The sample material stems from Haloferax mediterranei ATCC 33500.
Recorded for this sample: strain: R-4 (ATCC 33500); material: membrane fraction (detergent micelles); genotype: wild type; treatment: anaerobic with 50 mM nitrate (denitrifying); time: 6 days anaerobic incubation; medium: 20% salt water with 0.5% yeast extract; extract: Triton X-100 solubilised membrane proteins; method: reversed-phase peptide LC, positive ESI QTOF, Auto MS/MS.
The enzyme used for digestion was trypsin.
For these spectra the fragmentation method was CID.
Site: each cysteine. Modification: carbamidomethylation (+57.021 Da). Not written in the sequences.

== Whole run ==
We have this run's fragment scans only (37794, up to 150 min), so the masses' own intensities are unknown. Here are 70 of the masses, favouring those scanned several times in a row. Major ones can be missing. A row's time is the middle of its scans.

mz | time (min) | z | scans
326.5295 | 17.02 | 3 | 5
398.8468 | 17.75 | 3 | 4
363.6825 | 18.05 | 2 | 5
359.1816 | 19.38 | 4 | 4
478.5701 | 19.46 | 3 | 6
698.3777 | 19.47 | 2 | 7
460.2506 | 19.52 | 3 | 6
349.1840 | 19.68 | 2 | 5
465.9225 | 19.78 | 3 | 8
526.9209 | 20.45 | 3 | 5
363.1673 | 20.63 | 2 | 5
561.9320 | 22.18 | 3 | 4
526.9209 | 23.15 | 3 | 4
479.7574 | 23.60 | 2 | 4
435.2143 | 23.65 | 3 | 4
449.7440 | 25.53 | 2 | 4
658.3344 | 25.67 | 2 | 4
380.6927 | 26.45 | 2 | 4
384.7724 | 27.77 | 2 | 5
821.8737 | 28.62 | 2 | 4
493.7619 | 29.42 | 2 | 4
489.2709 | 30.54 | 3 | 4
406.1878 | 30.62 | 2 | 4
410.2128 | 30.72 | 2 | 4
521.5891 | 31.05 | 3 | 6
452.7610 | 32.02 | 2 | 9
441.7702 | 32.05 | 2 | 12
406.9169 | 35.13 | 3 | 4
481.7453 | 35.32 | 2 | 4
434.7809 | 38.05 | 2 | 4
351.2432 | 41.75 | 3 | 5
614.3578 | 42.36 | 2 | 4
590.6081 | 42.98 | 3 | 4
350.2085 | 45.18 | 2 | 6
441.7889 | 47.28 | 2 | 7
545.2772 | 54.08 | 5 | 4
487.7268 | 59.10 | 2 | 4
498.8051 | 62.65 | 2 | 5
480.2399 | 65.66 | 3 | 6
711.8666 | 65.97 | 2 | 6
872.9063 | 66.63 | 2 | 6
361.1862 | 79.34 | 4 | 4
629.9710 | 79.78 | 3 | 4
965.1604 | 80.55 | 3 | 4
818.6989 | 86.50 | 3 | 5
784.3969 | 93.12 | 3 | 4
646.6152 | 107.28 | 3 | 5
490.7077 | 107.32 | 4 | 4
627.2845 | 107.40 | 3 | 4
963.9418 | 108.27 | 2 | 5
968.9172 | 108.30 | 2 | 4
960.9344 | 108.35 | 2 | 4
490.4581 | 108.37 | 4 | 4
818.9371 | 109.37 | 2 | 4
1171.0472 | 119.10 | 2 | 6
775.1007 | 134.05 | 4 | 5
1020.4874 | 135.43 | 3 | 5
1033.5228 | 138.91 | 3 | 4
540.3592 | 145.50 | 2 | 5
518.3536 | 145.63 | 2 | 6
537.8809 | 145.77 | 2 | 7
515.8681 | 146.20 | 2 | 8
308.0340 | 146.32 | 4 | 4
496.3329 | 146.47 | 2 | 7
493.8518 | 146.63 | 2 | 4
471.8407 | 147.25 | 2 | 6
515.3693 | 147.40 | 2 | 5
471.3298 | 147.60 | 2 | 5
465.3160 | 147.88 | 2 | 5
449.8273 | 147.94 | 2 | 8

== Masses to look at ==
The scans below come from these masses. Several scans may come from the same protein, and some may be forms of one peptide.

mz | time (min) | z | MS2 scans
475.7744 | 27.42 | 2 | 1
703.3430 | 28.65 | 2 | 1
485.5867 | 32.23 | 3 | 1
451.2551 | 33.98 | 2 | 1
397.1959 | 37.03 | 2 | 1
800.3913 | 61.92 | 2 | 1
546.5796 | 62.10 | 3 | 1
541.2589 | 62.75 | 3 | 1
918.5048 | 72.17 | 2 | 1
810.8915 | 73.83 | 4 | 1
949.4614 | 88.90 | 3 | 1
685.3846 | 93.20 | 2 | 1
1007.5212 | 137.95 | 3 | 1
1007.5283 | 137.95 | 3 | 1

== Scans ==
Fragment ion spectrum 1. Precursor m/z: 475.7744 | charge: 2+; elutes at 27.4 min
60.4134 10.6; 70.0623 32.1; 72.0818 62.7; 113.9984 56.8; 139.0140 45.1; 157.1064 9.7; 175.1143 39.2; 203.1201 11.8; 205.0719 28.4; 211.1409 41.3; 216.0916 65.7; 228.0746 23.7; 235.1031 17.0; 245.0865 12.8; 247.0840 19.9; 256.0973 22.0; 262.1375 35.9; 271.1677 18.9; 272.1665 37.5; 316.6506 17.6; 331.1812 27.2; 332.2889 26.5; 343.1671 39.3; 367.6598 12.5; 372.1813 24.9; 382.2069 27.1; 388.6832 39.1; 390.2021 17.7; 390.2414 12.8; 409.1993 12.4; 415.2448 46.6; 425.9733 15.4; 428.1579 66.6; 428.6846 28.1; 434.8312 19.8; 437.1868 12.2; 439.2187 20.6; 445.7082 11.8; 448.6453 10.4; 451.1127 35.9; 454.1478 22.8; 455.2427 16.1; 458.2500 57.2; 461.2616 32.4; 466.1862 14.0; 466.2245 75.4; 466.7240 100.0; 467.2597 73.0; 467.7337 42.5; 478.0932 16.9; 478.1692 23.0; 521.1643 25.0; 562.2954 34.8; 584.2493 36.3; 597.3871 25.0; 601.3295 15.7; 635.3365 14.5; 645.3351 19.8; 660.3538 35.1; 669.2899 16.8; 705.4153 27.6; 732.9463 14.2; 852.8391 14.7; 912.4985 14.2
Leading candidate: RLYETLR, probability 60%; something unlisted, probability 40%
Source protein: Beta-lactamase (gloB, I3R4U4), if the peptide is right
Assignments:
60.4134 10.6 [unknown]; 70.0623 32.1 [unknown]; 72.0818 62.7 [unknown]; 113.9984 56.8 [unknown]; 139.0140 45.1 [unknown]; 157.1064 9.7 [unknown]; 175.1143 39.2 [unknown]; 203.1201 11.8 [unknown]; 205.0719 28.4 [unknown]; 211.1409 41.3 [unknown]; 216.0916 65.7 [unknown]; 228.0746 23.7 [unknown]; 235.1031 17.0 [unknown]; 245.0865 12.8 [unknown]; 247.0840 19.9 [unknown]; 256.0973 22.0 [unknown]; 262.1375 35.9 [unknown]; 271.1677 18.9 [unknown]; 272.1665 37.5 [unknown]; 316.6506 17.6 [unknown]; 331.1812 27.2 [unknown]; 332.2889 26.5 [unknown]; 343.1671 39.3 [unknown]; 367.6598 12.5 [unknown]; 372.1813 24.9 [unknown]; 382.2069 27.1 [unknown]; 388.6832 39.1 [unknown]; 390.2021 17.7 [unknown]; 390.2414 12.8 [unknown]; 409.1993 12.4 [unknown]; 415.2448 46.6 [b3-H2O]; 425.9733 15.4 [unknown]; 428.1579 66.6 [unknown]; 428.6846 28.1 [unknown]; 434.8312 19.8 [unknown]; 437.1868 12.2 [unknown]; 439.2187 20.6 [unknown]; 445.7082 11.8 [unknown]; 448.6453 10.4 [unknown]; 451.1127 35.9 [unknown]; 454.1478 22.8 [unknown]; 455.2427 16.1 [unknown]; 458.2500 57.2 [unknown]; 461.2616 32.4 [unknown]; 466.1862 14.0 [unknown]; 466.2245 75.4 [unknown]; 466.7240 100.0 [unknown]; 467.2597 73.0 [prec-NH3++]; 467.7337 42.5 [unknown]; 478.0932 16.9 [unknown]; 478.1692 23.0 [unknown]; 521.1643 25.0 [unknown]; 562.2954 34.8 [b4]; 584.2493 36.3 [unknown]; 597.3871 25.0 [unknown]; 601.3295 15.7 [unknown]; 635.3365 14.5 [unknown]; 645.3351 19.8 [b5-H2O]; 660.3538 35.1 [unknown]; 669.2899 16.8 [unknown]; 705.4153 27.6 [unknown]; 732.9463 14.2 [unknown]; 852.8391 14.7 [unknown]; 912.4985 14.2 [unknown]

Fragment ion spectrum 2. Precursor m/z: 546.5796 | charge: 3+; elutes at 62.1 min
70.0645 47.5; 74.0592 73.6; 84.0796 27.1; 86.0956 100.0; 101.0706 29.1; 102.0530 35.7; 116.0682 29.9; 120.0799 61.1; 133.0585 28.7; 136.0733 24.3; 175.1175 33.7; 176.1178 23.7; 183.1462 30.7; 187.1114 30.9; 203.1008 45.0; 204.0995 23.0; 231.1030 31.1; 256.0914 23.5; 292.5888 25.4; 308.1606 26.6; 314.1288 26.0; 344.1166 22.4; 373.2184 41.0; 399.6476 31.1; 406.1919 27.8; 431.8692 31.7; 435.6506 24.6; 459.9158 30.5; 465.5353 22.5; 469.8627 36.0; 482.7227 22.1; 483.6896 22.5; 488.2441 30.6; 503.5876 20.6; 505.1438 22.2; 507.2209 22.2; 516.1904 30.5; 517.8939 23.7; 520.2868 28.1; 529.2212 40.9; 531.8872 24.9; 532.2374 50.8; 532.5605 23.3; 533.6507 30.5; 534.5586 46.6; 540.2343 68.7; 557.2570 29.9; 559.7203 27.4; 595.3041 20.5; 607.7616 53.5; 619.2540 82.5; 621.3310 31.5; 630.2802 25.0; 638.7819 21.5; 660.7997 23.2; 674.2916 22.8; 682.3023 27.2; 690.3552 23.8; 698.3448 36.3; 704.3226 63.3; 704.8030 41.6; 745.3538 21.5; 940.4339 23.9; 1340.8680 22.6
Leading candidate: no reliable match

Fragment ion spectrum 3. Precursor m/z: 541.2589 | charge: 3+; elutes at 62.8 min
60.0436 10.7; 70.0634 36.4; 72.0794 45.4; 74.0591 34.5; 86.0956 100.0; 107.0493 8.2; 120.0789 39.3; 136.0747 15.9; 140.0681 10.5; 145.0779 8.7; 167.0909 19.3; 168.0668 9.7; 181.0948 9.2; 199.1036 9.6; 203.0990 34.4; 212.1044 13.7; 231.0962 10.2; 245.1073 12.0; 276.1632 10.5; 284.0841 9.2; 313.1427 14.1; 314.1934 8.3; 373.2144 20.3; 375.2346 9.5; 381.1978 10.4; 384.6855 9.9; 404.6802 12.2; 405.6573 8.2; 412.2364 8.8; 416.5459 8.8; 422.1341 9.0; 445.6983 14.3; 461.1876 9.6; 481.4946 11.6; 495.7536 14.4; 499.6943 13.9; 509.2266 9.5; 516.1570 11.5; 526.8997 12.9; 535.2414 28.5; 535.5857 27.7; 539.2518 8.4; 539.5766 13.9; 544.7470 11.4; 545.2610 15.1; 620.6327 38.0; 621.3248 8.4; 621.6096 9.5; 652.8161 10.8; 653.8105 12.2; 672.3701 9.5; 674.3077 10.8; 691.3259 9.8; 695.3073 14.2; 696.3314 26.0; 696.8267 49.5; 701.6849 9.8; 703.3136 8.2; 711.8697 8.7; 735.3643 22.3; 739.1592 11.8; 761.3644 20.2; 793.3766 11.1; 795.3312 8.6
Leading candidate: no reliable match

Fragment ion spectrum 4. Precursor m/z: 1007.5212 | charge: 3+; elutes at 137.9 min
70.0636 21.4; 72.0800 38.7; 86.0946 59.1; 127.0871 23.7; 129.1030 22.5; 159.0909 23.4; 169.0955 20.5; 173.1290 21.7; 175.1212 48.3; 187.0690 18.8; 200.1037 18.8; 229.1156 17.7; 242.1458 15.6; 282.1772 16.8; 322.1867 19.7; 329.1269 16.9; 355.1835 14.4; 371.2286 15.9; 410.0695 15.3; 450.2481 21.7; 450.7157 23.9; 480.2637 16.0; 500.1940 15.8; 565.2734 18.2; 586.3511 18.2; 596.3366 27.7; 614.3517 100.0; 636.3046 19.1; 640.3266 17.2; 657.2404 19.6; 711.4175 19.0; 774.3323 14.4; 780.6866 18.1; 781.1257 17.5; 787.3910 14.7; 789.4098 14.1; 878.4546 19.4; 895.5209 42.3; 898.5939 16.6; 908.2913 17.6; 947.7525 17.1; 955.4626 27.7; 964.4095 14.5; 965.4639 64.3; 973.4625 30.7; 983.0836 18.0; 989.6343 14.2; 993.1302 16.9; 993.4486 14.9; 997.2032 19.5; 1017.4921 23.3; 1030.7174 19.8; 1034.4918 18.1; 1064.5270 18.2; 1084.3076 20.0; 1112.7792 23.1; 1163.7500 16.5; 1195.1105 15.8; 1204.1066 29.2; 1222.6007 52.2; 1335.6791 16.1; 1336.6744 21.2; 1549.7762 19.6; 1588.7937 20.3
Leading candidate: VTATQIPAIEFTQADVLGTVSELADQFR, probability 90%
Source protein: Beta-lactamase (gloB, I3R4U4)
Assignments:
70.0636 21.4 [Imm-P]; 72.0800 38.7 [Imm-V]; 86.0946 59.1 [Imm-L/I]; 127.0871 23.7 [unknown]; 129.1030 22.5 [unknown]; 159.0909 23.4 [unknown]; 169.0955 20.5 [internal PA]; 173.1290 21.7 [a2]; 175.1212 48.3 [y1]; 187.0690 18.8 [internal AD]; 200.1037 18.8 [internal QA]; 229.1156 17.7 [unknown]; 242.1458 15.6 [unknown]; 282.1772 16.8 [unknown]; 322.1867 19.7 [y2]; 329.1269 16.9 [unknown]; 355.1835 14.4 [unknown]; 371.2286 15.9 [internal VLGT]; 410.0695 15.3 [unknown]; 450.2481 21.7 [y3]; 450.7157 23.9 [unknown]; 480.2637 16.0 [unknown]; 500.1940 15.8 [unknown]; 565.2734 18.2 [y4]; 586.3511 18.2 [a6]; 596.3366 27.7 [b6-H2O]; 614.3517 100.0 [b6]; 636.3046 19.1 [y5]; 640.3266 17.2 [unknown]; 657.2404 19.6 [unknown]; 711.4175 19.0 [b7]; 774.3323 14.4 [unknown]; 780.6866 18.1 [unknown]; 781.1257 17.5 [unknown]; 787.3910 14.7 [unknown]; 789.4098 14.1 [unknown]; 878.4546 19.4 [unknown]; 895.5209 42.3 [b9]; 898.5939 16.6 [unknown]; 908.2913 17.6 [unknown]; 947.7525 17.1 [unknown]; 955.4626 27.7 [unknown]; 964.4095 14.5 [unknown]; 965.4639 64.3 [y8]; 973.4625 30.7 [unknown]; 983.0836 18.0 [unknown]; 989.6343 14.2 [unknown]; 993.1302 16.9 [unknown]; 993.4486 14.9 [unknown]; 997.2032 19.5 [unknown]; 1017.4921 23.3 [unknown]; 1030.7174 19.8 [unknown]; 1034.4918 18.1 [unknown]; 1064.5270 18.2 [y9]; 1084.3076 20.0 [unknown]; 1112.7792 23.1 [unknown]; 1163.7500 16.5 [unknown]; 1195.1105 15.8 [y22-H2O++]; 1204.1066 29.2 [y22++]; 1222.6007 52.2 [y11]; 1335.6791 16.1 [y12]; 1336.6744 21.2 [y12 isotope]; 1549.7762 19.6 [y14]; 1588.7937 20.3 [unknown]

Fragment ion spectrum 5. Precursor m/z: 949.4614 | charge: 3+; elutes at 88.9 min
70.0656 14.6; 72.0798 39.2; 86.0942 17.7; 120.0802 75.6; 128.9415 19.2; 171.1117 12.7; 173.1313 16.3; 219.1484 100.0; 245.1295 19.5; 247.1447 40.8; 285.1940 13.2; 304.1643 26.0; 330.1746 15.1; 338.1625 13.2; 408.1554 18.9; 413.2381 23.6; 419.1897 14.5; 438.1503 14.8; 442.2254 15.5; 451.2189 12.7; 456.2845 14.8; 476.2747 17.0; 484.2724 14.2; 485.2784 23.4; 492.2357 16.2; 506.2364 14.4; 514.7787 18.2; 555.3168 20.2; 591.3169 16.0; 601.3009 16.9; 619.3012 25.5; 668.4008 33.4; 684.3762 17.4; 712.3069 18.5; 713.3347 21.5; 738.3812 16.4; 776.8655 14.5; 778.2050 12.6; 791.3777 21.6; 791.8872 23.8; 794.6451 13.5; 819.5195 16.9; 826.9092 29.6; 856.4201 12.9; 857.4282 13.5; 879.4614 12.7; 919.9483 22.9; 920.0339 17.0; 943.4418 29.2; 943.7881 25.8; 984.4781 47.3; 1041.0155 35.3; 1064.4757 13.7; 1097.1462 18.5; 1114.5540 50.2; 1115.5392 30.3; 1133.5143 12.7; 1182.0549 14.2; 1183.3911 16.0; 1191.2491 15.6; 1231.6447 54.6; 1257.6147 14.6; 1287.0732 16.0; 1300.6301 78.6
Leading candidate: FVGDSLFLESVARPDLEDGDAGAPAAAR, probability 90%
Source protein: Beta-lactamase (gloB, I3R4U4)
Assignments:
70.0656 14.6 [Imm-P]; 72.0798 39.2 [Imm-V]; 86.0942 17.7 [Imm-L/I]; 120.0802 75.6 [Imm-F]; 128.9415 19.2 [unknown]; 171.1117 12.7 [internal VA]; 173.1313 16.3 [unknown]; 219.1484 100.0 [a2]; 245.1295 19.5 [unknown]; 247.1447 40.8 [b2]; 285.1940 13.2 [unknown]; 304.1643 26.0 [b3]; 330.1746 15.1 [unknown]; 338.1625 13.2 [unknown]; 408.1554 18.9 [unknown]; 413.2381 23.6 [unknown]; 419.1897 14.5 [b4]; 438.1503 14.8 [unknown]; 442.2254 15.5 [unknown]; 451.2189 12.7 [unknown]; 456.2845 14.8 [unknown]; 476.2747 17.0 [unknown]; 484.2724 14.2 [unknown]; 485.2784 23.4 [y5]; 492.2357 16.2 [unknown]; 506.2364 14.4 [unknown]; 514.7787 18.2 [unknown]; 555.3168 20.2 [unknown]; 591.3169 16.0 [unknown]; 601.3009 16.9 [b6-H2O]; 619.3012 25.5 [b6]; 668.4008 33.4 [unknown]; 684.3762 17.4 [y8]; 712.3069 18.5 [unknown]; 713.3347 21.5 [y15++]; 738.3812 16.4 [unknown]; 776.8655 14.5 [unknown]; 778.2050 12.6 [unknown]; 791.3777 21.6 [y16++]; 791.8872 23.8 [unknown]; 794.6451 13.5 [unknown]; 819.5195 16.9 [unknown]; 826.9092 29.6 [y17++]; 856.4201 12.9 [y10]; 857.4282 13.5 [y10 isotope]; 879.4614 12.7 [b8]; 919.9483 22.9 [y19++]; 920.0339 17.0 [unknown]; 943.4418 29.2 [unknown]; 943.7881 25.8 [prec-NH3+++]; 984.4781 47.3 [y20++]; 1041.0155 35.3 [y21++]; 1064.4757 13.7 [unknown]; 1097.1462 18.5 [unknown]; 1114.5540 50.2 [y22++]; 1115.5392 30.3 [unknown]; 1133.5143 12.7 [unknown]; 1182.0549 14.2 [unknown]; 1183.3911 16.0 [unknown]; 1191.2491 15.6 [unknown]; 1231.6447 54.6 [unknown]; 1257.6147 14.6 [unknown]; 1287.0732 16.0 [unknown]; 1300.6301 78.6 [y26++]

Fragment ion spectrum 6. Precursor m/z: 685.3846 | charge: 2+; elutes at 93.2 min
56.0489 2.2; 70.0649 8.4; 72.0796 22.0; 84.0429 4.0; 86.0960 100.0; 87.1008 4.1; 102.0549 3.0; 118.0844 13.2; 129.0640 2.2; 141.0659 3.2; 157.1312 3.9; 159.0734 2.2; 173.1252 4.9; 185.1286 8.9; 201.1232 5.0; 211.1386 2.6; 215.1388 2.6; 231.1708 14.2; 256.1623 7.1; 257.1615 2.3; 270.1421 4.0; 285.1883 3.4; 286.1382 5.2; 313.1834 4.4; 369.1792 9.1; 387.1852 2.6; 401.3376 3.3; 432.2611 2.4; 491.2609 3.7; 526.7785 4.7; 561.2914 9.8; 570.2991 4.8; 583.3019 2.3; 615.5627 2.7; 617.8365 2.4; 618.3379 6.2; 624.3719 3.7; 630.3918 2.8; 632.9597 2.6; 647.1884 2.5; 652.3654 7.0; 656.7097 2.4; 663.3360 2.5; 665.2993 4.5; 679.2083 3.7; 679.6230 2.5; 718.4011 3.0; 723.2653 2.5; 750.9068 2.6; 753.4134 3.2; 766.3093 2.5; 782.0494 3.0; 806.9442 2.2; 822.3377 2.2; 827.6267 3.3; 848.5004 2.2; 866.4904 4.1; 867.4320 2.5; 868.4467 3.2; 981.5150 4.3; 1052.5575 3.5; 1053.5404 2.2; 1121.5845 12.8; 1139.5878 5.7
Leading candidate: ALAGPEITLDASLV, probability 99%
Source protein: Peroxiredoxin (osmC, I3R4D7)
Assignments:
56.0489 2.2 [unknown]; 70.0649 8.4 [Imm-P]; 72.0796 22.0 [Imm-V]; 84.0429 4.0 [Imm-E-H2O]; 86.0960 100.0 [Imm-L/I]; 87.1008 4.1 [Imm-L/I isotope]; 102.0549 3.0 [Imm-E]; 118.0844 13.2 [y1]; 129.0640 2.2 [internal AG]; 141.0659 3.2 [unknown]; 157.1312 3.9 [a2]; 159.0734 2.2 [unknown]; 173.1252 4.9 [unknown]; 185.1286 8.9 [b2]; 201.1232 5.0 [internal SL]; 211.1386 2.6 [unknown]; 215.1388 2.6 [internal IT]; 231.1708 14.2 [y2]; 256.1623 7.1 [b3]; 257.1615 2.3 [unknown]; 270.1421 4.0 [unknown]; 285.1883 3.4 [a4]; 286.1382 5.2 [unknown]; 313.1834 4.4 [b4]; 369.1792 9.1 [unknown]; 387.1852 2.6 [internal LDAS]; 401.3376 3.3 [unknown]; 432.2611 2.4 [unknown]; 491.2609 3.7 [unknown]; 526.7785 4.7 [unknown]; 561.2914 9.8 [unknown]; 570.2991 4.8 [unknown]; 583.3019 2.3 [unknown]; 615.5627 2.7 [unknown]; 617.8365 2.4 [unknown]; 618.3379 6.2 [unknown]; 624.3719 3.7 [a7]; 630.3918 2.8 [unknown]; 632.9597 2.6 [unknown]; 647.1884 2.5 [unknown]; 652.3654 7.0 [b7]; 656.7097 2.4 [unknown]; 663.3360 2.5 [unknown]; 665.2993 4.5 [unknown]; 679.2083 3.7 [unknown]; 679.6230 2.5 [unknown]; 718.4011 3.0 [y7]; 723.2653 2.5 [unknown]; 750.9068 2.6 [unknown]; 753.4134 3.2 [b8]; 766.3093 2.5 [unknown]; 782.0494 3.0 [unknown]; 806.9442 2.2 [unknown]; 822.3377 2.2 [unknown]; 827.6267 3.3 [unknown]; 848.5004 2.2 [b9-H2O]; 866.4904 4.1 [b9]; 867.4320 2.5 [unknown]; 868.4467 3.2 [unknown]; 981.5150 4.3 [b10]; 1052.5575 3.5 [b11]; 1053.5404 2.2 [unknown]; 1121.5845 12.8 [b12-H2O]; 1139.5878 5.7 [b12]

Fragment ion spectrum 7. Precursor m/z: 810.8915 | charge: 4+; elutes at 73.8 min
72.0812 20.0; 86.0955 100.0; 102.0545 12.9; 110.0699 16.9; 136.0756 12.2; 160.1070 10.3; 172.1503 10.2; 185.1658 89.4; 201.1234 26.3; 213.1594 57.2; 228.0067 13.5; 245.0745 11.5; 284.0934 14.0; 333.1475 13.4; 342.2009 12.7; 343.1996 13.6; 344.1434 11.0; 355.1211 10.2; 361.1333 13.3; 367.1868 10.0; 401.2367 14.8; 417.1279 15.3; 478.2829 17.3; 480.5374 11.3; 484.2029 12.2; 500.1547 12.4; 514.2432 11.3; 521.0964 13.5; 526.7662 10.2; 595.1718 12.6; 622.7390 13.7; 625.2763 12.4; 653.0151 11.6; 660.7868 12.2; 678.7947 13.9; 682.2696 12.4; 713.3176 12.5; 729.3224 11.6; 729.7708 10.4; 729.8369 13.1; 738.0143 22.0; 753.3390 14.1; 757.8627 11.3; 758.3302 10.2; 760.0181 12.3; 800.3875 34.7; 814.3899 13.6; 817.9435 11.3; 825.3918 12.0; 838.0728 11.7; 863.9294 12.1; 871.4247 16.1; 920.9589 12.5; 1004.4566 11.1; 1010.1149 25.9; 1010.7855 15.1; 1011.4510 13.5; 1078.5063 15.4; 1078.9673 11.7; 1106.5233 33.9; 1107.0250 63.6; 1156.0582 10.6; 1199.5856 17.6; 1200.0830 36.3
Leading candidate: LVEDGDTISVGDAELVAVHAPGHTSEMTAYR, probability 90%
Source protein: Beta-lactamase (gloB, I3R4U4)
Assignments:
72.0812 20.0 [Imm-V]; 86.0955 100.0 [Imm-L/I]; 102.0545 12.9 [Imm-E]; 110.0699 16.9 [Imm-H]; 136.0756 12.2 [Imm-Y]; 160.1070 10.3 [unknown]; 172.1503 10.2 [unknown]; 185.1658 89.4 [a2]; 201.1234 26.3 [internal IS]; 213.1594 57.2 [b2]; 228.0067 13.5 [unknown]; 245.0745 11.5 [internal ED]; 284.0934 14.0 [unknown]; 333.1475 13.4 [unknown]; 342.2009 12.7 [b3]; 343.1996 13.6 [unknown]; 344.1434 11.0 [internal VED]; 355.1211 10.2 [unknown]; 361.1333 13.3 [unknown]; 367.1868 10.0 [unknown]; 401.2367 14.8 [internal TISV]; 417.1279 15.3 [unknown]; 478.2829 17.3 [unknown]; 480.5374 11.3 [unknown]; 484.2029 12.2 [unknown]; 500.1547 12.4 [unknown]; 514.2432 11.3 [b5]; 521.0964 13.5 [unknown]; 526.7662 10.2 [unknown]; 595.1718 12.6 [unknown]; 622.7390 13.7 [unknown]; 625.2763 12.4 [y11++]; 653.0151 11.6 [unknown]; 660.7868 12.2 [unknown]; 678.7947 13.9 [unknown]; 682.2696 12.4 [unknown]; 713.3176 12.5 [unknown]; 729.3224 11.6 [y13++]; 729.7708 10.4 [unknown]; 729.8369 13.1 [unknown]; 738.0143 22.0 [y21+++]; 753.3390 14.1 [unknown]; 757.8627 11.3 [unknown]; 758.3302 10.2 [unknown]; 760.0181 12.3 [unknown]; 800.3875 34.7 [unknown]; 814.3899 13.6 [y15++]; 817.9435 11.3 [unknown]; 825.3918 12.0 [b8-H2O]; 838.0728 11.7 [unknown]; 863.9294 12.1 [y16++]; 871.4247 16.1 [y25+++]; 920.9589 12.5 [unknown]; 1004.4566 11.1 [unknown]; 1010.1149 25.9 [unknown]; 1010.7855 15.1 [unknown]; 1011.4510 13.5 [unknown]; 1078.5063 15.4 [unknown]; 1078.9673 11.7 [unknown]; 1106.5233 33.9 [y21++]; 1107.0250 63.6 [y21++ isotope]; 1156.0582 10.6 [y22++]; 1199.5856 17.6 [y23++]; 1200.0830 36.3 [y23++ isotope]

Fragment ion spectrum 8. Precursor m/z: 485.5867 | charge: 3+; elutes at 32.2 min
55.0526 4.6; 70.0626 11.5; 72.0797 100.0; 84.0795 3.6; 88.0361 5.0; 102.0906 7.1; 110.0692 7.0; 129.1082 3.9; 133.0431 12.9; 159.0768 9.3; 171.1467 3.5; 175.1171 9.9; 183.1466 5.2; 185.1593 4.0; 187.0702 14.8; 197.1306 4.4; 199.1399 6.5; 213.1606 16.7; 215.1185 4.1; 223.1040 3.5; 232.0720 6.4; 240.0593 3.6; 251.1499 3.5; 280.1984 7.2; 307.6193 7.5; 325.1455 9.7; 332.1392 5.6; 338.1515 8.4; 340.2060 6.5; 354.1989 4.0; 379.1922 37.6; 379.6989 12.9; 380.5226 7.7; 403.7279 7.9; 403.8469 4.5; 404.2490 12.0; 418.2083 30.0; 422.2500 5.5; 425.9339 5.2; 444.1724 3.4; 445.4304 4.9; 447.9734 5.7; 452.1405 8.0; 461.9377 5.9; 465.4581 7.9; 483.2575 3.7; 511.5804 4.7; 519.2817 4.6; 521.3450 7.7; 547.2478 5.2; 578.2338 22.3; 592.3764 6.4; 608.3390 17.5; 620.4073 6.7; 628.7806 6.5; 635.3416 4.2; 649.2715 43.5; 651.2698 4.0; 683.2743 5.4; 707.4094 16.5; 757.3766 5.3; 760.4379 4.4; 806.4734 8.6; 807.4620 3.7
Leading candidate: DAPKPVVVACGEGR, probability 99%
Source protein: Beta-lactamase (gloB, I3R4U4)
Assignments:
55.0526 4.6 [unknown]; 70.0626 11.5 [Imm-P]; 72.0797 100.0 [Imm-V]; 84.0795 3.6 [Imm-K-NH3]; 88.0361 5.0 [unknown]; 102.0906 7.1 [unknown]; 110.0692 7.0 [unknown]; 129.1082 3.9 [unknown]; 133.0431 12.9 [Imm-C(cam)]; 159.0768 9.3 [a2]; 171.1467 3.5 [unknown]; 175.1171 9.9 [y1]; 183.1466 5.2 [unknown]; 185.1593 4.0 [unknown]; 187.0702 14.8 [b2]; 197.1306 4.4 [unknown]; 199.1399 6.5 [unknown]; 213.1606 16.7 [unknown]; 215.1185 4.1 [unknown]; 223.1040 3.5 [unknown]; 232.0720 6.4 [unknown]; 240.0593 3.6 [unknown]; 251.1499 3.5 [unknown]; 280.1984 7.2 [unknown]; 307.6193 7.5 [unknown]; 325.1455 9.7 [y6++]; 332.1392 5.6 [unknown]; 338.1515 8.4 [unknown]; 340.2060 6.5 [unknown]; 354.1989 4.0 [unknown]; 379.1922 37.6 [unknown]; 379.6989 12.9 [unknown]; 380.5226 7.7 [unknown]; 403.7279 7.9 [unknown]; 403.8469 4.5 [unknown]; 404.2490 12.0 [unknown]; 418.2083 30.0 [y4]; 422.2500 5.5 [unknown]; 425.9339 5.2 [unknown]; 444.1724 3.4 [unknown]; 445.4304 4.9 [unknown]; 447.9734 5.7 [unknown]; 452.1405 8.0 [unknown]; 461.9377 5.9 [unknown]; 465.4581 7.9 [unknown]; 483.2575 3.7 [unknown]; 511.5804 4.7 [unknown]; 519.2817 4.6 [b10++]; 521.3450 7.7 [internal PKPVV]; 547.2478 5.2 [unknown]; 578.2338 22.3 [y5]; 592.3764 6.4 [unknown]; 608.3390 17.5 [b6]; 620.4073 6.7 [internal PKPVVV]; 628.7806 6.5 [unknown]; 635.3416 4.2 [unknown]; 649.2715 43.5 [y6]; 651.2698 4.0 [unknown]; 683.2743 5.4 [unknown]; 707.4094 16.5 [b7]; 757.3766 5.3 [unknown]; 760.4379 4.4 [unknown]; 806.4734 8.6 [b8]; 807.4620 3.7 [unknown]

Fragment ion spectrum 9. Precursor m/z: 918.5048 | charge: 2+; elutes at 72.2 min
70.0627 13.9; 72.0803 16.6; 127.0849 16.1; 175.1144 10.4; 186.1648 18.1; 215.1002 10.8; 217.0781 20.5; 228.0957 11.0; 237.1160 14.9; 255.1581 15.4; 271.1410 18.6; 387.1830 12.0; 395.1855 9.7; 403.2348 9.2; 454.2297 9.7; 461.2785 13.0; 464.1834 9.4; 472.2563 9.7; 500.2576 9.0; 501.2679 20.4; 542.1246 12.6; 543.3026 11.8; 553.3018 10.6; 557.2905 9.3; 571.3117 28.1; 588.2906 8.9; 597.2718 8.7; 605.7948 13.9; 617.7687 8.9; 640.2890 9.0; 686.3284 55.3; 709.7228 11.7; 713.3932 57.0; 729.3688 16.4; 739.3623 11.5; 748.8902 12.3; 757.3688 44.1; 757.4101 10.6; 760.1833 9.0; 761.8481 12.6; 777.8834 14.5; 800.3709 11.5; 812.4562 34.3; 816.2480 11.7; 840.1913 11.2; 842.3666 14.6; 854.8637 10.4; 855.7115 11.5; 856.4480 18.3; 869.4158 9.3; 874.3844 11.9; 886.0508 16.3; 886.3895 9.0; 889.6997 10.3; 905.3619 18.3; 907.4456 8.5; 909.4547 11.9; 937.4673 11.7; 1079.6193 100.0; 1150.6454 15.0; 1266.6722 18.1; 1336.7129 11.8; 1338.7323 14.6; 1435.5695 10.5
Leading candidate: AVSELADAPAVVPVGAVDR, probability 90%
Source protein: Beta-lactamase (gloB, I3R4U4)
Assignments:
70.0627 13.9 [Imm-P]; 72.0803 16.6 [Imm-V]; 127.0849 16.1 [unknown]; 175.1144 10.4 [y1]; 186.1648 18.1 [unknown]; 215.1002 10.8 [internal VD]; 217.0781 20.5 [unknown]; 228.0957 11.0 [unknown]; 237.1160 14.9 [unknown]; 255.1581 15.4 [unknown]; 271.1410 18.6 [unknown]; 387.1830 12.0 [b4]; 395.1855 9.7 [unknown]; 403.2348 9.2 [unknown]; 454.2297 9.7 [unknown]; 461.2785 13.0 [unknown]; 464.1834 9.4 [unknown]; 472.2563 9.7 [unknown]; 500.2576 9.0 [unknown]; 501.2679 20.4 [unknown]; 542.1246 12.6 [unknown]; 543.3026 11.8 [unknown]; 553.3018 10.6 [b6-H2O]; 557.2905 9.3 [unknown]; 571.3117 28.1 [b6]; 588.2906 8.9 [unknown]; 597.2718 8.7 [unknown]; 605.7948 13.9 [unknown]; 617.7687 8.9 [unknown]; 640.2890 9.0 [unknown]; 686.3284 55.3 [b7]; 709.7228 11.7 [unknown]; 713.3932 57.0 [y7]; 729.3688 16.4 [a8]; 739.3623 11.5 [b8-H2O]; 748.8902 12.3 [unknown]; 757.3688 44.1 [b8]; 757.4101 10.6 [unknown]; 760.1833 9.0 [unknown]; 761.8481 12.6 [unknown]; 777.8834 14.5 [unknown]; 800.3709 11.5 [unknown]; 812.4562 34.3 [y8]; 816.2480 11.7 [unknown]; 840.1913 11.2 [unknown]; 842.3666 14.6 [unknown]; 854.8637 10.4 [unknown]; 855.7115 11.5 [unknown]; 856.4480 18.3 [unknown]; 869.4158 9.3 [unknown]; 874.3844 11.9 [unknown]; 886.0508 16.3 [unknown]; 886.3895 9.0 [unknown]; 889.6997 10.3 [unknown]; 905.3619 18.3 [unknown]; 907.4456 8.5 [b10-H2O]; 909.4547 11.9 [unknown]; 937.4673 11.7 [unknown]; 1079.6193 100.0 [y11]; 1150.6454 15.0 [y12]; 1266.6722 18.1 [unknown]; 1336.7129 11.8 [y14]; 1338.7323 14.6 [unknown]; 1435.5695 10.5 [unknown]

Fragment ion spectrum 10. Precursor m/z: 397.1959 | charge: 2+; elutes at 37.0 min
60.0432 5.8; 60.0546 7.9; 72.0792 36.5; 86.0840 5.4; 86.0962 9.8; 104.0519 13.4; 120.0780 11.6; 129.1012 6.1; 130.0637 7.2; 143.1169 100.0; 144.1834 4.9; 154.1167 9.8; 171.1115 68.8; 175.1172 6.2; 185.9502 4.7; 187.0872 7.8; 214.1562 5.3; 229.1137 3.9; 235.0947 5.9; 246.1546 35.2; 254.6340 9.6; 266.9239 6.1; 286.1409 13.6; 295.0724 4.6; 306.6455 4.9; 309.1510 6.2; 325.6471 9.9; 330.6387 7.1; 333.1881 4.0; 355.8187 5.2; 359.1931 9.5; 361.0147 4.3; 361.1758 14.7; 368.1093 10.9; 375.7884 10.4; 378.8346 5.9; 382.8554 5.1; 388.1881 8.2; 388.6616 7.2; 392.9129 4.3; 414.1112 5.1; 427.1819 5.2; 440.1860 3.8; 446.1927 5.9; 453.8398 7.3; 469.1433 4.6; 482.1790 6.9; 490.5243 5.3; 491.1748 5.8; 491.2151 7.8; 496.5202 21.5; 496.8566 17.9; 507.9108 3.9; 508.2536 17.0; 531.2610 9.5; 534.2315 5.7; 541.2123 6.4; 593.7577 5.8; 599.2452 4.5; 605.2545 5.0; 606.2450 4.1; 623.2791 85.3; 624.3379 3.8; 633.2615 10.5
Leading candidate: GLDFDAR, probability 90%
Source protein: Beta-lactamase (gloB, I3R4U4)
Assignments:
60.0432 5.8 [unknown]; 60.0546 7.9 [unknown]; 72.0792 36.5 [unknown]; 86.0840 5.4 [unknown]; 86.0962 9.8 [Imm-L/I]; 104.0519 13.4 [unknown]; 120.0780 11.6 [Imm-F]; 129.1012 6.1 [unknown]; 130.0637 7.2 [unknown]; 143.1169 100.0 [a2]; 144.1834 4.9 [unknown]; 154.1167 9.8 [unknown]; 171.1115 68.8 [b2]; 175.1172 6.2 [y1]; 185.9502 4.7 [unknown]; 187.0872 7.8 [unknown]; 214.1562 5.3 [unknown]; 229.1137 3.9 [unknown]; 235.0947 5.9 [unknown]; 246.1546 35.2 [y2]; 254.6340 9.6 [y4++]; 266.9239 6.1 [unknown]; 286.1409 13.6 [b3]; 295.0724 4.6 [unknown]; 306.6455 4.9 [unknown]; 309.1510 6.2 [unknown]; 325.6471 9.9 [unknown]; 330.6387 7.1 [unknown]; 333.1881 4.0 [unknown]; 355.8187 5.2 [unknown]; 359.1931 9.5 [unknown]; 361.0147 4.3 [unknown]; 361.1758 14.7 [unknown]; 368.1093 10.9 [unknown]; 375.7884 10.4 [unknown]; 378.8346 5.9 [unknown]; 382.8554 5.1 [unknown]; 388.1881 8.2 [prec-H2O++]; 388.6616 7.2 [unknown]; 392.9129 4.3 [unknown]; 414.1112 5.1 [unknown]; 427.1819 5.2 [unknown]; 440.1860 3.8 [unknown]; 446.1927 5.9 [unknown]; 453.8398 7.3 [unknown]; 469.1433 4.6 [unknown]; 482.1790 6.9 [unknown]; 490.5243 5.3 [unknown]; 491.1748 5.8 [unknown]; 491.2151 7.8 [y4-NH3]; 496.5202 21.5 [unknown]; 496.8566 17.9 [unknown]; 507.9108 3.9 [unknown]; 508.2536 17.0 [y4]; 531.2610 9.5 [unknown]; 534.2315 5.7 [unknown]; 541.2123 6.4 [unknown]; 593.7577 5.8 [unknown]; 599.2452 4.5 [unknown]; 605.2545 5.0 [unknown]; 606.2450 4.1 [y5-NH3]; 623.2791 85.3 [y5]; 624.3379 3.8 [unknown]; 633.2615 10.5 [unknown]

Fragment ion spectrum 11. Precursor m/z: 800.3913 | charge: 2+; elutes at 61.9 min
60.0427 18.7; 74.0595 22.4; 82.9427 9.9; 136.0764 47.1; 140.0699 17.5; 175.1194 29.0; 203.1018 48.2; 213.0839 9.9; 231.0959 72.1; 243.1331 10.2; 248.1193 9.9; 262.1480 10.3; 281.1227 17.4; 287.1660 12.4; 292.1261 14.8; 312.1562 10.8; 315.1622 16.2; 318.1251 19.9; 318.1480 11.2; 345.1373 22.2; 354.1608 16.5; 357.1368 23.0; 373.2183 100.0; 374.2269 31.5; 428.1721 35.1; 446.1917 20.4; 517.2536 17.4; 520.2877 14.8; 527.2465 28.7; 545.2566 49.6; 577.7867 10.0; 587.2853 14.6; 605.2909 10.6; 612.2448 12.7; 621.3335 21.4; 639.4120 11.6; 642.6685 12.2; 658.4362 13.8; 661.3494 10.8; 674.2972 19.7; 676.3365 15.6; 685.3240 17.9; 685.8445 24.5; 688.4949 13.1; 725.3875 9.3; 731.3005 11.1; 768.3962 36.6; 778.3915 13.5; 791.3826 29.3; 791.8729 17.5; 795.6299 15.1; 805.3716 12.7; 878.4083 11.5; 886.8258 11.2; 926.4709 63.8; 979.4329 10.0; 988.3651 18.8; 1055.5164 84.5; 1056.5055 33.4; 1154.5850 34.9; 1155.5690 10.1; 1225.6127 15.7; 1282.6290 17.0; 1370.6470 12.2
Leading candidate: TESGAVEGTFTFPTR, probability 99%
Source protein: Peroxiredoxin (osmC, I3R4D7)
Assignments:
60.0427 18.7 [unknown]; 74.0595 22.4 [a1]; 82.9427 9.9 [unknown]; 136.0764 47.1 [unknown]; 140.0699 17.5 [unknown]; 175.1194 29.0 [y1]; 203.1018 48.2 [a2]; 213.0839 9.9 [b2-H2O]; 231.0959 72.1 [b2]; 243.1331 10.2 [unknown]; 248.1193 9.9 [unknown]; 262.1480 10.3 [unknown]; 281.1227 17.4 [unknown]; 287.1660 12.4 [unknown]; 292.1261 14.8 [unknown]; 312.1562 10.8 [unknown]; 315.1622 16.2 [unknown]; 318.1251 19.9 [b3]; 318.1480 11.2 [unknown]; 345.1373 22.2 [internal ESGA]; 354.1608 16.5 [unknown]; 357.1368 23.0 [b4-H2O]; 373.2183 100.0 [y3]; 374.2269 31.5 [unknown]; 428.1721 35.1 [b5-H2O]; 446.1917 20.4 [b5]; 517.2536 17.4 [unknown]; 520.2877 14.8 [y4]; 527.2465 28.7 [b6-H2O]; 545.2566 49.6 [b6]; 577.7867 10.0 [y10++]; 587.2853 14.6 [unknown]; 605.2909 10.6 [unknown]; 612.2448 12.7 [unknown]; 621.3335 21.4 [y5]; 639.4120 11.6 [unknown]; 642.6685 12.2 [unknown]; 658.4362 13.8 [unknown]; 661.3494 10.8 [unknown]; 674.2972 19.7 [b7]; 676.3365 15.6 [y13-H2O++]; 685.3240 17.9 [unknown]; 685.8445 24.5 [unknown]; 688.4949 13.1 [unknown]; 725.3875 9.3 [unknown]; 731.3005 11.1 [unknown]; 768.3962 36.6 [y6]; 778.3915 13.5 [unknown]; 791.3826 29.3 [prec-H2O++]; 791.8729 17.5 [prec-NH3++]; 795.6299 15.1 [unknown]; 805.3716 12.7 [unknown]; 878.4083 11.5 [unknown]; 886.8258 11.2 [unknown]; 926.4709 63.8 [y8]; 979.4329 10.0 [b10]; 988.3651 18.8 [unknown]; 1055.5164 84.5 [y9]; 1056.5055 33.4 [unknown]; 1154.5850 34.9 [y10]; 1155.5690 10.1 [unknown]; 1225.6127 15.7 [y11]; 1282.6290 17.0 [y12]; 1370.6470 12.2 [unknown]

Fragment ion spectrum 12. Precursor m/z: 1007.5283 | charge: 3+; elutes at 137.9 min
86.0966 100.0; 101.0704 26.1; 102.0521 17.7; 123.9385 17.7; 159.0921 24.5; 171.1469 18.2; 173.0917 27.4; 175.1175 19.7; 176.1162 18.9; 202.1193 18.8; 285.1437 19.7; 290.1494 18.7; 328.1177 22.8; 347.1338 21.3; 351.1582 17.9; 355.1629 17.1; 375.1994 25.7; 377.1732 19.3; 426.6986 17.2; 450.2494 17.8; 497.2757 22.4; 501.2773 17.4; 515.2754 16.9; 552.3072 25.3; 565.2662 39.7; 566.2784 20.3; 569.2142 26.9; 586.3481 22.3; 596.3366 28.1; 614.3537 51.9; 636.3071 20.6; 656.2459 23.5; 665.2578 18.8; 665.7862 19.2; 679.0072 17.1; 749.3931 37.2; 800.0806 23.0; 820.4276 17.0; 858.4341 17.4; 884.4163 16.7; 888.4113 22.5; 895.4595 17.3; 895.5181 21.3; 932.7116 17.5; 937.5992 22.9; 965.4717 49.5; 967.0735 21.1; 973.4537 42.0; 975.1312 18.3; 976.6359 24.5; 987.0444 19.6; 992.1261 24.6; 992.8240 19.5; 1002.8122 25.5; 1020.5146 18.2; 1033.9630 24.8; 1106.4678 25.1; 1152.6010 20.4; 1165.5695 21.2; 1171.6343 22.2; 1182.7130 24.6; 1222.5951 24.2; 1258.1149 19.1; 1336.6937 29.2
Same precursor as scan 4 and at about the same time. Recurring here: scan 4's b6, b9, y1, y3, y4, y5, y8 and y11.
Leading candidate: VTATQIPAIEFTQADVLGTVSELADQFR, probability 90%
Source protein: Beta-lactamase (gloB, I3R4U4)
Assignments:
86.0966 100.0 [Imm-L/I]; 101.0704 26.1 [Imm-Q]; 102.0521 17.7 [unknown]; 123.9385 17.7 [unknown]; 159.0921 24.5 [unknown]; 171.1469 18.2 [unknown]; 173.0917 27.4 [unknown]; 175.1175 19.7 [y1]; 176.1162 18.9 [unknown]; 202.1193 18.8 [unknown]; 285.1437 19.7 [unknown]; 290.1494 18.7 [unknown]; 328.1177 22.8 [unknown]; 347.1338 21.3 [unknown]; 351.1582 17.9 [unknown]; 355.1629 17.1 [unknown]; 375.1994 25.7 [y6++]; 377.1732 19.3 [unknown]; 426.6986 17.2 [unknown]; 450.2494 17.8 [y3]; 497.2757 22.4 [unknown]; 501.2773 17.4 [unknown]; 515.2754 16.9 [unknown]; 552.3072 25.3 [unknown]; 565.2662 39.7 [y4]; 566.2784 20.3 [unknown]; 569.2142 26.9 [unknown]; 586.3481 22.3 [unknown]; 596.3366 28.1 [b6-H2O]; 614.3537 51.9 [b6]; 636.3071 20.6 [y5]; 656.2459 23.5 [unknown]; 665.2578 18.8 [unknown]; 665.7862 19.2 [unknown]; 679.0072 17.1 [unknown]; 749.3931 37.2 [y6]; 800.0806 23.0 [unknown]; 820.4276 17.0 [unknown]; 858.4341 17.4 [unknown]; 884.4163 16.7 [unknown]; 888.4113 22.5 [unknown]; 895.4595 17.3 [unknown]; 895.5181 21.3 [b9]; 932.7116 17.5 [unknown]; 937.5992 22.9 [unknown]; 965.4717 49.5 [y8]; 967.0735 21.1 [unknown]; 973.4537 42.0 [unknown]; 975.1312 18.3 [unknown]; 976.6359 24.5 [unknown]; 987.0444 19.6 [unknown]; 992.1261 24.6 [unknown]; 992.8240 19.5 [unknown]; 1002.8122 25.5 [unknown]; 1020.5146 18.2 [unknown]; 1033.9630 24.8 [unknown]; 1106.4678 25.1 [unknown]; 1152.6010 20.4 [unknown]; 1165.5695 21.2 [y10]; 1171.6343 22.2 [b11]; 1182.7130 24.6 [unknown]; 1222.5951 24.2 [y11]; 1258.1149 19.1 [unknown]; 1336.6937 29.2 [unknown]

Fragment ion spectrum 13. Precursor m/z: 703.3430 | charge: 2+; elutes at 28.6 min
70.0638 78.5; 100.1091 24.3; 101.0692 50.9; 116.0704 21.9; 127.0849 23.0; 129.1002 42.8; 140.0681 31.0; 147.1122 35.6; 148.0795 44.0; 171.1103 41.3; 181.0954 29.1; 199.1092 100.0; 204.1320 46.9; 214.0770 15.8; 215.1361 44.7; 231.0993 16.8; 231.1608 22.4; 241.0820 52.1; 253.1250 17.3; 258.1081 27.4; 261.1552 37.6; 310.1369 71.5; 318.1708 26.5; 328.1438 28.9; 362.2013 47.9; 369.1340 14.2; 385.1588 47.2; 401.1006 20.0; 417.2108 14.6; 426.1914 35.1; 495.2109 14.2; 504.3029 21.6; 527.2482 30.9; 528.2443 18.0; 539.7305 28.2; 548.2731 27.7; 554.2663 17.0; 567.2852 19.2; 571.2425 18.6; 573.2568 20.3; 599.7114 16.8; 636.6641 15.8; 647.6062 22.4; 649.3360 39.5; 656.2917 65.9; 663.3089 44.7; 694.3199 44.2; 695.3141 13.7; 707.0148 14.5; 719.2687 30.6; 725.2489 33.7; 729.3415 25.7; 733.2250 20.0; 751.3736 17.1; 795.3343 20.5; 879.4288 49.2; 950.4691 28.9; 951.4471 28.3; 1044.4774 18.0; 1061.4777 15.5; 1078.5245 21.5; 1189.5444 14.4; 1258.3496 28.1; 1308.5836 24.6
Leading candidate: PTEQAETTWTGGK, probability 90%
Source protein: Peroxiredoxin (osmC, I3R4D7)
Assignments:
70.0638 78.5 [Imm-P]; 100.1091 24.3 [unknown]; 101.0692 50.9 [unknown]; 116.0704 21.9 [unknown]; 127.0849 23.0 [unknown]; 129.1002 42.8 [unknown]; 140.0681 31.0 [unknown]; 147.1122 35.6 [y1]; 148.0795 44.0 [unknown]; 171.1103 41.3 [a2]; 181.0954 29.1 [b2-H2O]; 199.1092 100.0 [b2]; 204.1320 46.9 [y2]; 214.0770 15.8 [unknown]; 215.1361 44.7 [unknown]; 231.0993 16.8 [internal TE]; 231.1608 22.4 [unknown]; 241.0820 52.1 [unknown]; 253.1250 17.3 [unknown]; 258.1081 27.4 [internal EQ]; 261.1552 37.6 [y3]; 310.1369 71.5 [b3-H2O]; 318.1708 26.5 [unknown]; 328.1438 28.9 [b3]; 362.2013 47.9 [y4]; 369.1340 14.2 [unknown]; 385.1588 47.2 [unknown]; 401.1006 20.0 [unknown]; 417.2108 14.6 [unknown]; 426.1914 35.1 [unknown]; 495.2109 14.2 [unknown]; 504.3029 21.6 [unknown]; 527.2482 30.9 [b5]; 528.2443 18.0 [unknown]; 539.7305 28.2 [unknown]; 548.2731 27.7 [y5]; 554.2663 17.0 [unknown]; 567.2852 19.2 [unknown]; 571.2425 18.6 [unknown]; 573.2568 20.3 [unknown]; 599.7114 16.8 [unknown]; 636.6641 15.8 [unknown]; 647.6062 22.4 [unknown]; 649.3360 39.5 [y6]; 656.2917 65.9 [b6]; 663.3089 44.7 [unknown]; 694.3199 44.2 [prec-H2O++]; 695.3141 13.7 [unknown]; 707.0148 14.5 [unknown]; 719.2687 30.6 [unknown]; 725.2489 33.7 [unknown]; 729.3415 25.7 [unknown]; 733.2250 20.0 [unknown]; 751.3736 17.1 [unknown]; 795.3343 20.5 [unknown]; 879.4288 49.2 [y8]; 950.4691 28.9 [y9]; 951.4471 28.3 [unknown]; 1044.4774 18.0 [b9]; 1061.4777 15.5 [y10-NH3]; 1078.5245 21.5 [y10]; 1189.5444 14.4 [y11-H2O]; 1258.3496 28.1 [unknown]; 1308.5836 24.6 [y12]

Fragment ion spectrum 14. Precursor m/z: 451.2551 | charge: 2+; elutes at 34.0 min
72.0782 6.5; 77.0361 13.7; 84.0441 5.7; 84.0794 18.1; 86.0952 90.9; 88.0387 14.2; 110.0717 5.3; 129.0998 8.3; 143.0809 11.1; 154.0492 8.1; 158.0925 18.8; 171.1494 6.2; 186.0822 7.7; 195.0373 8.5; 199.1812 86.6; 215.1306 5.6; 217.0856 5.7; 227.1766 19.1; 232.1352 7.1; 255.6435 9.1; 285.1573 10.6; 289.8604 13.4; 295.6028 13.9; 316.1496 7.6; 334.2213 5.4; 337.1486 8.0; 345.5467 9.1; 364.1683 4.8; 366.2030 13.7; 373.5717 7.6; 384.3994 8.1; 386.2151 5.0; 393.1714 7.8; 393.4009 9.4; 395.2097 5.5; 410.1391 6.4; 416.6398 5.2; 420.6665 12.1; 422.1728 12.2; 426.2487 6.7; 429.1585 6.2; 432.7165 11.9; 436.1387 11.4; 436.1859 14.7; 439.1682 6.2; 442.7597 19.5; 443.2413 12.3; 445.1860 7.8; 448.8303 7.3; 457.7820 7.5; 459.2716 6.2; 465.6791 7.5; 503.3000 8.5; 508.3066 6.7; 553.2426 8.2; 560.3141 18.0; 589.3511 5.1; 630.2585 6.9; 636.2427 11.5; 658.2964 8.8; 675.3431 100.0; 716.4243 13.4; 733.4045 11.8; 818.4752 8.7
Leading candidate: IIDTNLGR, probability 90%
Source protein: Beta-lactamase (gloB, I3R4U4)
Assignments:
72.0782 6.5 [unknown]; 77.0361 13.7 [unknown]; 84.0441 5.7 [unknown]; 84.0794 18.1 [unknown]; 86.0952 90.9 [Imm-L/I]; 88.0387 14.2 [Imm-D]; 110.0717 5.3 [unknown]; 129.0998 8.3 [unknown]; 143.0809 11.1 [unknown]; 154.0492 8.1 [unknown]; 158.0925 18.8 [y1-NH3]; 171.1494 6.2 [unknown]; 186.0822 7.7 [unknown]; 195.0373 8.5 [unknown]; 199.1812 86.6 [a2]; 215.1306 5.6 [unknown]; 217.0856 5.7 [unknown]; 227.1766 19.1 [b2]; 232.1352 7.1 [unknown]; 255.6435 9.1 [unknown]; 285.1573 10.6 [internal NLG]; 289.8604 13.4 [unknown]; 295.6028 13.9 [unknown]; 316.1496 7.6 [unknown]; 334.2213 5.4 [unknown]; 337.1486 8.0 [unknown]; 345.5467 9.1 [unknown]; 364.1683 4.8 [unknown]; 366.2030 13.7 [unknown]; 373.5717 7.6 [unknown]; 384.3994 8.1 [unknown]; 386.2151 5.0 [unknown]; 393.1714 7.8 [unknown]; 393.4009 9.4 [unknown]; 395.2097 5.5 [unknown]; 410.1391 6.4 [unknown]; 416.6398 5.2 [unknown]; 420.6665 12.1 [unknown]; 422.1728 12.2 [unknown]; 426.2487 6.7 [unknown]; 429.1585 6.2 [unknown]; 432.7165 11.9 [unknown]; 436.1387 11.4 [unknown]; 436.1859 14.7 [unknown]; 439.1682 6.2 [unknown]; 442.7597 19.5 [unknown]; 443.2413 12.3 [b4]; 445.1860 7.8 [unknown]; 448.8303 7.3 [unknown]; 457.7820 7.5 [unknown]; 459.2716 6.2 [y4]; 465.6791 7.5 [unknown]; 503.3000 8.5 [unknown]; 508.3066 6.7 [unknown]; 553.2426 8.2 [unknown]; 560.3141 18.0 [y5]; 589.3511 5.1 [unknown]; 630.2585 6.9 [unknown]; 636.2427 11.5 [unknown]; 658.2964 8.8 [unknown]; 675.3431 100.0 [y6]; 716.4243 13.4 [unknown]; 733.4045 11.8 [unknown]; 818.4752 8.7 [unknown]

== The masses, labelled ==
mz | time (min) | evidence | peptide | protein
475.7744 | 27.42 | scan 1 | RLYETLR (uncertain) | gloB, if the peptide is right
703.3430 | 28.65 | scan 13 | PTEQAETTWTGGK | osmC
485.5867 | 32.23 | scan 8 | DAPKPVVVACGEGR | gloB
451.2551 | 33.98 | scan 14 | IIDTNLGR | gloB
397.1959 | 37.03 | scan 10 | GLDFDAR | gloB
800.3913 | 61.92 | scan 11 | TESGAVEGTFTFPTR | osmC
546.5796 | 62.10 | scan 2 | unknown | -
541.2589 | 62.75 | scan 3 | unknown | -
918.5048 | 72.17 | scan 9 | AVSELADAPAVVPVGAVDR | gloB
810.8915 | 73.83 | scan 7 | LVEDGDTISVGDAELVAVHAPGHTSEMTAYR | gloB
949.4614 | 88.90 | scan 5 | FVGDSLFLESVARPDLEDGDAGAPAAAR | gloB
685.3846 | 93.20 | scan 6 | ALAGPEITLDASLV | osmC
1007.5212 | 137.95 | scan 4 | VTATQIPAIEFTQADVLGTVSELADQFR | gloB
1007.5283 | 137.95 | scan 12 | VTATQIPAIEFTQADVLGTVSELADQFR | gloB

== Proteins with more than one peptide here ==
- Scans 4, 5, 7, 8, 9, 10, 12 and 14: 7 peptides of Beta-lactamase (gloB, I3R4U4). These scans cover residues 37-78, 183-239, 245-272 and 347-354 of its 378 residues. Scan 1 may belong here too.
- Scans 6, 11 and 13: 3 peptides of Peroxiredoxin (osmC, I3R4D7). These scans cover residues 2-14, 22-36 and 128-141 of its 141 residues.